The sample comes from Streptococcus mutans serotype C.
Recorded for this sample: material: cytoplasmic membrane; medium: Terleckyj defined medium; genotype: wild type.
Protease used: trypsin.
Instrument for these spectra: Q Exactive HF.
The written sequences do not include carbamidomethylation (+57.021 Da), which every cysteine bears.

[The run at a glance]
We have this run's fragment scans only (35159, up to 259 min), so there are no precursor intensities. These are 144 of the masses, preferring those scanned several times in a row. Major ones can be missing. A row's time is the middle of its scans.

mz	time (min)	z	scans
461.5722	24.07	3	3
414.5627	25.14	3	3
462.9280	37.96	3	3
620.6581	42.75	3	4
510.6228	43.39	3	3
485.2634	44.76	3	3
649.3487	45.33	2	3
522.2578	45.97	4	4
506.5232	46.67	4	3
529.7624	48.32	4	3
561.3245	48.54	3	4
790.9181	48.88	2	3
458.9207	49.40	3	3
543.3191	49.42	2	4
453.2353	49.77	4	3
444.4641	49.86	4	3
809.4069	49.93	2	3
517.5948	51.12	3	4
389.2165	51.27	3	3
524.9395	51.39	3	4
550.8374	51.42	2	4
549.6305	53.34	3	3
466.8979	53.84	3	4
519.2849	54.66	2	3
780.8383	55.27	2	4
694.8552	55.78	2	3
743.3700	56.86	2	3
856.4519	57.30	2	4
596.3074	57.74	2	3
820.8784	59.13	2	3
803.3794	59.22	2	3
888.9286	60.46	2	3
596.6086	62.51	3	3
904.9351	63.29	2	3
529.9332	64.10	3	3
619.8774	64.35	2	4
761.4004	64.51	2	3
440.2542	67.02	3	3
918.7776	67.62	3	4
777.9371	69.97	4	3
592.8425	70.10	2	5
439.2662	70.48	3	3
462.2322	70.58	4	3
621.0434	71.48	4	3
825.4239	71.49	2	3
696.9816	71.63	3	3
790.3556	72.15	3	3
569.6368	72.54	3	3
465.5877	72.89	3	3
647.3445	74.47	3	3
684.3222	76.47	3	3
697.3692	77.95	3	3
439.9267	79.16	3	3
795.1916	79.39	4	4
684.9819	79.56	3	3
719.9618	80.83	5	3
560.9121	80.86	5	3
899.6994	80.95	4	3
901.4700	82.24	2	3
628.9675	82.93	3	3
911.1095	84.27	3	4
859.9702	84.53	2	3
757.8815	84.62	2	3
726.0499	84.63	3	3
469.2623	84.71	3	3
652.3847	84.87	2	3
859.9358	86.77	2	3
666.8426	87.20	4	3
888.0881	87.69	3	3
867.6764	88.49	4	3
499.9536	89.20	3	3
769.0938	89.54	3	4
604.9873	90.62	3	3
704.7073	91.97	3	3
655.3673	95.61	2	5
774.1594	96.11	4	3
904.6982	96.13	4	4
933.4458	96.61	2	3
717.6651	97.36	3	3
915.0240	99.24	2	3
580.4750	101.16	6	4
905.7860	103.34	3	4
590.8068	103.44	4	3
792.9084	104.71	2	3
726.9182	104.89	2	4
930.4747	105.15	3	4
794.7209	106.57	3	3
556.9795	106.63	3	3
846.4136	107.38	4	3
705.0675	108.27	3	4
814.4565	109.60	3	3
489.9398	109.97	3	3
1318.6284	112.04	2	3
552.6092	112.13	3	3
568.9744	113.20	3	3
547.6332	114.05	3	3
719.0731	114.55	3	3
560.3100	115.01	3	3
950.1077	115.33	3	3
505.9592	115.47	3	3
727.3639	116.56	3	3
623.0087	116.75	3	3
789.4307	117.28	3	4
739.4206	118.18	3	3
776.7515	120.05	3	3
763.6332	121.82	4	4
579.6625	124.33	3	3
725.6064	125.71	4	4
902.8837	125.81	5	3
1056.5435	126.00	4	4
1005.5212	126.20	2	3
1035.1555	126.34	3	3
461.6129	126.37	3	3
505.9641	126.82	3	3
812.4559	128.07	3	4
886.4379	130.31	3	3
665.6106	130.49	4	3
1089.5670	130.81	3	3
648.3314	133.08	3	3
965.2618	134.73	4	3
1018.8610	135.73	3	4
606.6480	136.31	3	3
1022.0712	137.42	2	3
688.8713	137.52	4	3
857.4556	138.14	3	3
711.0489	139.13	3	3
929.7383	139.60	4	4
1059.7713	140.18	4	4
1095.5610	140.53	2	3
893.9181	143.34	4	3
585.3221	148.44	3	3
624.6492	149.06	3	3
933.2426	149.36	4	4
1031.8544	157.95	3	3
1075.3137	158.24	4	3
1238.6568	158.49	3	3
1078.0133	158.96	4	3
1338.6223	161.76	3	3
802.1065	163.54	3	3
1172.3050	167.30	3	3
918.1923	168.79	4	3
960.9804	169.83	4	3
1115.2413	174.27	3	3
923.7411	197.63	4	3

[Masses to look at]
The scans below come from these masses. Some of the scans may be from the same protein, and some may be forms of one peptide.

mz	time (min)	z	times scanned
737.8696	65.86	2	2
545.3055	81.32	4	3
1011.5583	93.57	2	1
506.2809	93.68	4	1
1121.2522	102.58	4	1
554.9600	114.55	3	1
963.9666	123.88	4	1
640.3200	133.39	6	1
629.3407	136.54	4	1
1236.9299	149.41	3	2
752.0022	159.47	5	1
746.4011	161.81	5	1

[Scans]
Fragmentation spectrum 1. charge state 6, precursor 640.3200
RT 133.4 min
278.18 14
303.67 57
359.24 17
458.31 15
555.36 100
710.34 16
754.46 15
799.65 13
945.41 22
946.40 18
Assigned peaks: 359.24 = y3+ +IAR; 458.31 = y4+ +V; 555.36 = y5+ +P; 278.18 = y5++; 754.46 = y8+ +GAA; 945.41 = b9+
Potential peptides:
1. KAAEESEEALTEALTGADMVFITAGMGGGSGTGAAPVIAR 0.60
From: Cell division protein FtsZ (ftsZ, Q8DVD9), if the peptide is right

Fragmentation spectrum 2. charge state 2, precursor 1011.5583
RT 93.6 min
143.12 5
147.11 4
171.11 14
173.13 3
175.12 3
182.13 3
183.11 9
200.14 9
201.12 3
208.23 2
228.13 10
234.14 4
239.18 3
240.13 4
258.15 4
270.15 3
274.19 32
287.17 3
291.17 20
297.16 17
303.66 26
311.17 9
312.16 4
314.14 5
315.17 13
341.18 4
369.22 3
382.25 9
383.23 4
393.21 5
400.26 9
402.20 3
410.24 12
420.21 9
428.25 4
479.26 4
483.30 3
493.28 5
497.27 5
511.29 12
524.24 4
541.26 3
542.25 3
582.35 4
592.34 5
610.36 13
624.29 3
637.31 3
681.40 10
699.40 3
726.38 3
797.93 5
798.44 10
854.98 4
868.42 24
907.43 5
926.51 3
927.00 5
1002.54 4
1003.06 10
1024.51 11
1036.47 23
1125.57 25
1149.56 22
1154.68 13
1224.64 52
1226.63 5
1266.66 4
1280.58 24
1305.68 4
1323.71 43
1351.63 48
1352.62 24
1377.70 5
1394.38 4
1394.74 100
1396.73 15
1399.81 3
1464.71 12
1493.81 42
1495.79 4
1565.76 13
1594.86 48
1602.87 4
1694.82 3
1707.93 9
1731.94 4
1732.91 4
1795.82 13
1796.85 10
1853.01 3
Assigned peaks: 147.11 = y1+ +K; 234.14 = y2+ +S; 291.17 = y3+ +G; 420.21 = y4+ +E; 624.29 = y6+ +GF; 868.42 = y8+ +PF; 1024.51 = y9+ +R; 1125.57 = y10+ +T; 1224.64 = y11+ +V; 1323.71 = y12+ +V; 1394.74 = y13+ +A; 1493.81 = y14+ +V; 1594.86 = y15+ +T; 797.93 = y15++; 1707.93 = y16+ +L; 926.51 = y18++ +GS; 171.11 = b2+ +GL; 228.13 = b3+ +G; 315.17 = b4+ +S; 428.25 = b5+ +L; 699.40 = b8+ +TVA; 1154.68 = b12+; 1731.94 = b17+; 402.20 = y4-H2O+; 1305.68 = y12-H2O+; 1377.70 = y13-NH3+; 297.16 = b4-H2O+; 410.24 = b5-H2O+; 511.29 = b6-H2O+; 610.36 = b7-H2O+; 681.40 = b8-H2O+; 143.12 = a2+; 200.14 = a3+; 287.17 = a4+; 400.26 = a5+; 1002.54 = p-H2O++; 1003.06 = p-NH3++; 173.13 = internal SL-CO; 183.11 = internal SL-H2O; 201.12 = internal SL; 240.13 = internal LGS-H2O; 258.15 = internal LGS; 927.00 = y18++ isotope
Potential peptides:
1. GLGSLTVAVVTRPFGFEGSK 0.99
From: Cell division protein FtsZ (ftsZ, Q8DVD9)

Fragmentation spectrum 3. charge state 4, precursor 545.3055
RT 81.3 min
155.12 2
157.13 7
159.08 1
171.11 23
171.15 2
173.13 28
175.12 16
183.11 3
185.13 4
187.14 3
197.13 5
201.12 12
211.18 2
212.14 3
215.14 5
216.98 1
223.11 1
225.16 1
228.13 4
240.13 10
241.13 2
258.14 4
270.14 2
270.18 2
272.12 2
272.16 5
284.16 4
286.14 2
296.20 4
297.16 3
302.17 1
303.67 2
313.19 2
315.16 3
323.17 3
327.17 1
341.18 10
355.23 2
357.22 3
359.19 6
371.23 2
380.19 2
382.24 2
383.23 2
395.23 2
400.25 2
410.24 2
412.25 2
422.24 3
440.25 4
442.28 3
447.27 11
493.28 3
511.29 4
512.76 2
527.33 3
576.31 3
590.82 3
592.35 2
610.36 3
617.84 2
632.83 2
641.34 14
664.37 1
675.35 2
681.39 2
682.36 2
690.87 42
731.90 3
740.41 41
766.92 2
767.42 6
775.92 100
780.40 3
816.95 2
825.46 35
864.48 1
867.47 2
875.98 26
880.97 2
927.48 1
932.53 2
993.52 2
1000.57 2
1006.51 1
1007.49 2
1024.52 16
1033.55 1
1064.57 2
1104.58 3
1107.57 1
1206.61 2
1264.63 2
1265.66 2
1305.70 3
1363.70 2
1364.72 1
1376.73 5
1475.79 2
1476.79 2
Against scan 2, the neutral mass is about 156.09 Da heavier. The peaks in common include that scan's b2+, b3+ and b4+. Shifted by that mass, divided by the ion's charge: that scan's y3+ to 447.27 (y4+ here), y4+ to 576.31 (y5+ here), y6+ to 780.40 (y7+ here), y8+ to 1024.52 (y9+ here), y15++ to 875.98 (y16++ here).
Assigned peaks: 175.12 = y1+ +R; 447.27 = y4+ +GSK; 576.31 = y5+ +E; 780.40 = y7+ +GF; 1024.52 = y9+ +PF; 512.76 = y9++; 590.82 = y10++ +R; 641.34 = y11++ +T; 690.87 = y12++ +V; 740.41 = y13++ +V; 775.92 = y14++ +A; 825.46 = y15++ +V; 875.98 = y16++ +T; 932.53 = y17++ +L; 171.11 = b2+ +GL; 228.13 = b3+ +G; 315.16 = b4+ +S; 1006.51 = y9-H2O+; 1007.49 = y9-NH3+; 632.83 = y11-NH3++; 682.36 = y12-NH3++; 766.92 = y14-H2O++; 767.42 = y14-NH3++; 816.95 = y15-NH3++; 867.47 = y16-NH3++; 297.16 = b4-H2O+; 410.24 = b5-H2O+; 511.29 = b6-H2O+; 610.36 = b7-H2O+; 681.39 = b8-H2O+; 173.13 = internal SL-CO; 183.11 = internal SL-H2O; 187.14 = internal LT-CO; 197.13 = internal LT-H2O; 201.12 = internal SL; 215.14 = internal LT; 240.13 = internal LGS-H2O; 258.14 = internal LGS; 270.18 = internal VAV; 272.16 = internal TVA; 284.16 = internal SLT-H2O; 302.17 = internal SLT; 359.19 = internal GSLT; 371.23 = internal LGSL
Potential peptides:
1. GLGSLTVAVVTRPFGFEGSKR 0.99
From: Cell division protein FtsZ (ftsZ, Q8DVD9)

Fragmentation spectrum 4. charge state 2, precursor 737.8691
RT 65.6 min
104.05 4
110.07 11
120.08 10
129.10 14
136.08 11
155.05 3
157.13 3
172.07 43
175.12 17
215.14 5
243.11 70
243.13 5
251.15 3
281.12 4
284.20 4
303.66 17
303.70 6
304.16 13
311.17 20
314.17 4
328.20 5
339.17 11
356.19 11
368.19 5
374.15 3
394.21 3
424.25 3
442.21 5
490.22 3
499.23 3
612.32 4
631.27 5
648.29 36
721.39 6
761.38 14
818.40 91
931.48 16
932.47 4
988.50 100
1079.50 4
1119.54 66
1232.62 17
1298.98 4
Assigned peaks: 175.12 = y1+ +R; 304.16 = y2+ +E; 490.22 = y4+ +GE; 648.29 = y6+ +GT; 761.38 = y7+ +I; 818.40 = y8+ +G; 931.48 = y9+ +I; 988.50 = y10+ +G; 1119.54 = y11+ +M; 1232.62 = y12+ +L; 172.07 = b2+ +GN; 243.11 = b3+ +A; 356.19 = b4+ +L; 631.27 = y6-NH3+; 155.05 = b2-NH3+; 339.17 = b4-NH3+; 328.20 = a4+; 284.20 = internal IGI; 104.05 = immonium M
Potential peptides:
1. GNALMGIGIGTGEER 0.99
From: Cell division protein FtsZ (ftsZ, Q8DVD9)

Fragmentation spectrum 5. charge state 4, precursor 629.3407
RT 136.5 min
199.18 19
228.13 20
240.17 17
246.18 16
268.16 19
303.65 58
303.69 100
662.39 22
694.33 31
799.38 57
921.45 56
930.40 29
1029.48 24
Assigned peaks: 246.18 = y2+ +VK; 694.33 = y6+; 921.45 = y8+ +NL; 799.38 = b8+; 268.16 = internal PGL
Potential peptides:
1. QGVQGITDLITSPGLINLDFADVK 0.60
From: Cell division protein FtsZ (ftsZ, Q8DVD9), if the peptide is right

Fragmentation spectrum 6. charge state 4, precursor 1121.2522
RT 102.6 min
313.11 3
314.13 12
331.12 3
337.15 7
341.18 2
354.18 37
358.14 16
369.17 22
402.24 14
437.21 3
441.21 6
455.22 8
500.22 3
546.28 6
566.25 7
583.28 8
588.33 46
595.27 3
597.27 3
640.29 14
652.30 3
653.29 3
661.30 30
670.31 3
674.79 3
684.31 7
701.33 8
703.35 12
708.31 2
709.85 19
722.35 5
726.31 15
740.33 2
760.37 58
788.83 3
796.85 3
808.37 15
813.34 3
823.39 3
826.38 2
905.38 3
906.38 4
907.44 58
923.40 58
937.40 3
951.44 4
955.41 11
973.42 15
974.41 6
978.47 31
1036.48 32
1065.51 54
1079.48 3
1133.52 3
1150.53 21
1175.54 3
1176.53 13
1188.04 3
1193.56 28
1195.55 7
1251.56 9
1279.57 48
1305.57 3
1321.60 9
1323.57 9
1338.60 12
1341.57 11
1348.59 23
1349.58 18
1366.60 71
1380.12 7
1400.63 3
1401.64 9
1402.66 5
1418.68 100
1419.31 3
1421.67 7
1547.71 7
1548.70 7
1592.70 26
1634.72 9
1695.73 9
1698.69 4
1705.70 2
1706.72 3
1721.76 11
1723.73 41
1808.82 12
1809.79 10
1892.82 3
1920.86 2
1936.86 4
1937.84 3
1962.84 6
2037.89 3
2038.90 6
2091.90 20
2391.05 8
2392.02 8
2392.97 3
Assigned peaks: 402.24 = y3+ +NLR; 588.33 = y4+ +W; 703.35 = y5+ +D; 760.37 = y6+ +G; 907.44 = y7+ +F; 978.47 = y8+ +A; 1065.51 = y9+ +S; 1193.56 = y10+ +Q; 1418.68 = y12+ +PQ; 709.85 = y12++; 1547.71 = y13+ +E; 1808.82 = y16+ +SSS; 1936.86 = y17+ +Q; 1380.12 = y25++; 546.28 = b4+; 661.30 = b5+ +D; 808.37 = b6+ +F; 923.40 = b7+ +D; 1036.48 = b8+ +L; 1150.53 = b9+ +N; 1279.57 = b10+ +E; 640.29 = b10++; 1366.60 = b11+ +S; 1592.70 = b13+ +PE; 796.85 = b13++; 1723.73 = b14+ +M; 1962.84 = b17+ +PAA; 2091.90 = b18+ +E; 652.30 = y11-H2O++; 1401.64 = y12-NH3+; 701.33 = y12-NH3++; 1251.56 = y22-H2O++; 905.38 = b7-H2O+; 906.38 = b7-NH3+; 1348.59 = b11-H2O+; 1349.58 = b11-NH3+; 674.79 = b11-H2O++; 1706.72 = b14-NH3+; 973.42 = b17-NH3++; 1338.60 = a11+; 313.11 = internal NES-H2O; 314.13 = internal ESP; 331.12 = internal NES; 354.18 = internal PQQ; 358.14 = internal PEM; 369.17 = internal PAAE; 455.22 = internal PQQT; 583.28 = internal PQQTQ; 597.27 = internal PEMPAA; 670.31 = internal PQQTQS
Potential peptides:
1. RQNFDFDLNESPEMPAAEPQQTQSSSEPQQSAFGDWNLR 0.99
From: Cell division protein FtsZ (ftsZ, Q8DVD9)

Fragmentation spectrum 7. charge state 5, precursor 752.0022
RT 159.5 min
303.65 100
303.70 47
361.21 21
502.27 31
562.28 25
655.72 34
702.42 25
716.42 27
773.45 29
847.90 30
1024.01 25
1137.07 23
Assigned peaks: 361.21 = y3+ +VDK; 716.42 = y6+ +LEI; 562.28 = b5+
Potential peptides:
1. RGNYAIEGINELRDEVDTLLIISNNNLLEIVDK 0.60
From: Cell division protein FtsZ (ftsZ, Q8DVD9), if the peptide is right

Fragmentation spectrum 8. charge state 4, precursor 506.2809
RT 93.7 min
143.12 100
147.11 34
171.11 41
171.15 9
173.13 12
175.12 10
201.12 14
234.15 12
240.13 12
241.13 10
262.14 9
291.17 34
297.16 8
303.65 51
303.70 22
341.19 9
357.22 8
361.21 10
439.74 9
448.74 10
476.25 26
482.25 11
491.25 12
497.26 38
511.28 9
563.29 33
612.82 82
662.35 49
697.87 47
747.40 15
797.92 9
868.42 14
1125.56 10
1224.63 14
The same neutral mass as scan 2, in a different charge state and at about the same time. The peaks in common include that scan's b2+, y1+, y2+, y3+, y8+, y10+, y11+ and y15++.
Assigned peaks: 147.11 = y1+ +K; 234.15 = y2+ +S; 291.17 = y3+ +G; 868.42 = y8+; 1125.56 = y10+ +TR; 563.29 = y10++; 1224.63 = y11+ +V; 612.82 = y11++; 662.35 = y12++ +V; 697.87 = y13++ +A; 747.40 = y14++ +V; 797.92 = y15++ +T; 171.11 = b2+ +GL; 297.16 = b4-H2O+; 511.28 = b6-H2O+; 143.12 = a2+; 173.13 = internal SL-CO; 201.12 = internal SL; 357.22 = internal VTR
Potential peptides:
1. GLGSLTVAVVTRPFGFEGSK 0.99
From: Cell division protein FtsZ (ftsZ, Q8DVD9)

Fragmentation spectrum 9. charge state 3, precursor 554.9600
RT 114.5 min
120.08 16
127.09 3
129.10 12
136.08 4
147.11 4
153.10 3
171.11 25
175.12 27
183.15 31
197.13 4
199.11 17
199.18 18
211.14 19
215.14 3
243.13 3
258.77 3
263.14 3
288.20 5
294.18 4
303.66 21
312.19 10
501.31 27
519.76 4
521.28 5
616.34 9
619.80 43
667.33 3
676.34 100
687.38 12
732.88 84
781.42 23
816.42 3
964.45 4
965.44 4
Assigned peaks: 175.12 = y1+ +R; 288.20 = y2+ +L; 501.31 = y4+ +NV; 616.34 = y5+ +D; 687.38 = y6+ +A; 519.76 = y9++ +LSE(na); 619.80 = y11++ +EA; 676.34 = y12++ +L; 732.88 = y13++ +L; 781.42 = y14++ +P; 521.28 = y14+++; 199.11 = b2+ +TP; 312.19 = b3+ +L; 667.33 = y12-H2O++; 294.18 = b3-H2O+; 171.11 = a2+; 183.15 = internal PL-CO; 211.14 = internal PL; 215.14 = internal LE-CO; 243.13 = internal LE
Potential peptides:
1. TPLLEALSEADNVLR, carrying a sodium ion in place of a proton (+21.982 Da) at an undetermined site 0.90
From: Cell division protein FtsZ (ftsZ, Q8DVD9)

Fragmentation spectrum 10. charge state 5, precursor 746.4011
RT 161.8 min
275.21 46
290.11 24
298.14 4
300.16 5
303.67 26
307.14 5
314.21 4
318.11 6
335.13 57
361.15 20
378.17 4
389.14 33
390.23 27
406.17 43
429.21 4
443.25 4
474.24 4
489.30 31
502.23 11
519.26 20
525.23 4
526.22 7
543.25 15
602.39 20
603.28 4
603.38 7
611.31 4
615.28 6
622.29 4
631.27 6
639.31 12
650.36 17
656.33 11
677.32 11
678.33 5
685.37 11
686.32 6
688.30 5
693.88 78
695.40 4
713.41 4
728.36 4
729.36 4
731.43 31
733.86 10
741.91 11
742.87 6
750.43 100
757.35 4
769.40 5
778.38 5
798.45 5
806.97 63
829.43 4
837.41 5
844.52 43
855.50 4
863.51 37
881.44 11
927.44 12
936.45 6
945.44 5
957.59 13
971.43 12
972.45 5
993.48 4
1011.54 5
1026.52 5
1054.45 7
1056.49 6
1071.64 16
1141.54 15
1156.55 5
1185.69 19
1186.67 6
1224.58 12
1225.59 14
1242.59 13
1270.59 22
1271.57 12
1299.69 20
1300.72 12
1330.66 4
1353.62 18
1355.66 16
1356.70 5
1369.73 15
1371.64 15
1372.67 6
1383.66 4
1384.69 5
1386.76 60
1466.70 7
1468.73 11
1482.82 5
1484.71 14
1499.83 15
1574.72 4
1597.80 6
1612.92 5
Assigned peaks: 275.21 = y2+ +KK; 390.23 = y3+ +D; 489.30 = y4+ +V; 602.39 = y5+ +I; 731.43 = y6+ +E; 844.52 = y7+ +L; 957.59 = y8+ +L; 1071.64 = y9+ +N; 1185.69 = y10+ +N; 650.36 = y11++ +N; 1386.76 = y12+ +S; 693.88 = y12++; 1499.83 = y13+ +I; 750.43 = y13++; 1612.92 = y14+ +I; 806.97 = y14++; 863.51 = y15++ +L; 335.13 = b3+ +GNY; 406.17 = b4+ +A; 519.26 = b5+ +I; 1330.66 = b12+; 1574.72 = b14+ +DE; 837.41 = b15++ +V; 945.44 = b17++ +DT; 713.41 = y6-H2O+; 1369.73 = y12-NH3+; 685.37 = y12-NH3++; 1482.82 = y13-NH3+; 741.91 = y13-NH3++; 798.45 = y14-NH3++; 318.11 = b3-NH3+; 389.14 = b4-NH3+; 502.23 = b5-NH3+; 631.27 = b6-NH3+; 688.30 = b7-NH3+; 1156.55 = b11-H2O+; 936.45 = b17-H2O++; 993.48 = b18-NH3++; 307.14 = a3+; 378.17 = a4+; 300.16 = internal IEG; 314.21 = internal IIS; 429.21 = internal ISNN
Potential peptides:
1. GNYAIEGINELRDEVDTLLIISNNNLLEIVDKK 0.99
From: Cell division protein FtsZ (ftsZ, Q8DVD9)

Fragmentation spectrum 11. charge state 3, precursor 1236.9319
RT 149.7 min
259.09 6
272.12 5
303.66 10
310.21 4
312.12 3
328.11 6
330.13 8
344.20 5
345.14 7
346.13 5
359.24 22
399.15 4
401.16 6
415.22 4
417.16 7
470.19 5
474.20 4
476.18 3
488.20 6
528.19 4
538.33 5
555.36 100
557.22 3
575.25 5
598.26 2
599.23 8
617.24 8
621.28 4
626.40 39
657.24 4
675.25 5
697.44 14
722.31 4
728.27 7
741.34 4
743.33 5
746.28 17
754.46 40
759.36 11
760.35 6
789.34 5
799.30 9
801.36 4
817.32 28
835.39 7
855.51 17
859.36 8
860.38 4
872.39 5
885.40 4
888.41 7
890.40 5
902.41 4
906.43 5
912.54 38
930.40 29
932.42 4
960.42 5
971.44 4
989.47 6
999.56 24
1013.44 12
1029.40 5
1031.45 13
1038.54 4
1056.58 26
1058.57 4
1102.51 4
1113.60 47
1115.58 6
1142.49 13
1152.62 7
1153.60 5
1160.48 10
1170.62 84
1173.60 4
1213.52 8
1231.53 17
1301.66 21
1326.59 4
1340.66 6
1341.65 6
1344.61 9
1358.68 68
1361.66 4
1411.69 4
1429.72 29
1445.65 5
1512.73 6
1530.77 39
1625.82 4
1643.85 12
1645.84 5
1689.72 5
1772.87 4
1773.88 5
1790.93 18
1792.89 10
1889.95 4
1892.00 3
Assigned peaks: 359.24 = y3+ +IAR; 555.36 = y5+ +PV; 626.40 = y6+ +A; 697.44 = y7+ +A; 754.46 = y8+ +G; 855.51 = y9+ +T; 999.56 = y11+ +SG; 1056.58 = y12+ +G; 1113.60 = y13+ +G; 1170.62 = y14+ +G; 1301.66 = y15+ +M; 1358.68 = y16+ +G; 1429.72 = y17+ +A; 1530.77 = y18+ +T; 1643.85 = y19+ +I; 1790.93 = y20+ +F; 272.12 = b3+ +AAE; 401.16 = b4+ +E; 488.20 = b5+ +S; 617.24 = b6+ +E; 746.28 = b7+ +E; 817.32 = b8+ +A; 930.40 = b9+ +L; 1031.45 = b10+ +T; 1160.48 = b11+ +E; 1231.53 = b12+ +A; 1344.61 = b13+ +L; 1445.65 = b14+ +T; 538.33 = y5-NH3+; 1152.62 = y14-H2O+; 1153.60 = y14-NH3+; 1341.65 = y16-NH3+; 1773.88 = y20-NH3+; 470.19 = b5-H2O+; 599.23 = b6-H2O+; 728.27 = b7-H2O+; 799.30 = b8-H2O+; 1013.44 = b10-H2O+; 1142.49 = b11-H2O+; 1213.52 = b12-H2O+; 902.41 = a9+; 259.09 = internal EE; 310.21 = internal PVI; 312.12 = internal AEE-H2O; 330.13 = internal AEE; 345.14 = internal TGAD; 415.22 = internal EALT; 417.16 = internal AEES
Potential peptides:
1. AAEESEEALTEALTGADMVFITAGMGGGSGTGAAPVIAR 0.99
From: Cell division protein FtsZ (ftsZ, Q8DVD9)

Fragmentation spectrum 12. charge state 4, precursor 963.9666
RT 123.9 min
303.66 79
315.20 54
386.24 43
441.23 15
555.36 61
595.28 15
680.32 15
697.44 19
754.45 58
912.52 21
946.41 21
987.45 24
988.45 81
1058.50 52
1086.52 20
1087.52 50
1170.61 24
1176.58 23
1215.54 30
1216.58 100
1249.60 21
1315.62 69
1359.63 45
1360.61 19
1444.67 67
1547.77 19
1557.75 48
Assigned peaks: 555.36 = y5+; 697.44 = y7+ +AA; 754.45 = y8+ +G; 912.52 = y10+ +GT; 1170.61 = y14+; 1058.50 = b10+; 1359.63 = b13+ +TEA; 680.32 = b13++
Potential peptides:
1. KAAEESEEALTEALTGADMVFITAGM(ox)GGGSGTGAAPVIAR 0.30
2. KAAEESEEALTEALTGADM(ox)VFITAGMGGGSGTGAAPVIAR 0.30
The site of the modification is ambiguous.
From: Cell division protein FtsZ (ftsZ, Q8DVD9), if the peptide is right

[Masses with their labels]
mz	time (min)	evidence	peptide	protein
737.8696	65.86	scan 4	GNALMGIGIGTGEER	ftsZ
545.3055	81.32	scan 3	GLGSLTVAVVTRPFGFEGSKR	ftsZ
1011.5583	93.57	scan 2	GLGSLTVAVVTRPFGFEGSK	ftsZ
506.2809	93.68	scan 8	GLGSLTVAVVTRPFGFEGSK	ftsZ
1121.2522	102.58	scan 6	RQNFDFDLNESPEMPAAEPQQTQSSSEPQQSAFGDWNLR	ftsZ
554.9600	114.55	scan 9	TPLLEALSEADNVLR with a sodium ion in place of a proton (+21.982 Da); the site is not settled	ftsZ
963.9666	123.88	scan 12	KAAEESEEALTEALTGADMVFITAGM(ox)GGGSGTGAAPVIAR (only a guess)	ftsZ, if the peptide is right
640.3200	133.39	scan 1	KAAEESEEALTEALTGADMVFITAGMGGGSGTGAAPVIAR (uncertain)	ftsZ, if the peptide is right
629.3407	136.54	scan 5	QGVQGITDLITSPGLINLDFADVK (uncertain)	ftsZ, if the peptide is right
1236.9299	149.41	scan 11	AAEESEEALTEALTGADMVFITAGMGGGSGTGAAPVIAR	ftsZ
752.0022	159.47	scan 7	RGNYAIEGINELRDEVDTLLIISNNNLLEIVDK (uncertain)	ftsZ, if the peptide is right
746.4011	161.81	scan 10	GNYAIEGINELRDEVDTLLIISNNNLLEIVDKK	ftsZ

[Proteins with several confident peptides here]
- Scans 2, 3, 4, 6, 8, 9, 10 and 11: 7 peptides of Cell division protein FtsZ (ftsZ, Q8DVD9). These scans cover residues 82-120, 124-192, 223-237 and 356-394 of its 434 residues. Scans 1, 5, 7 and 12 may belong here too.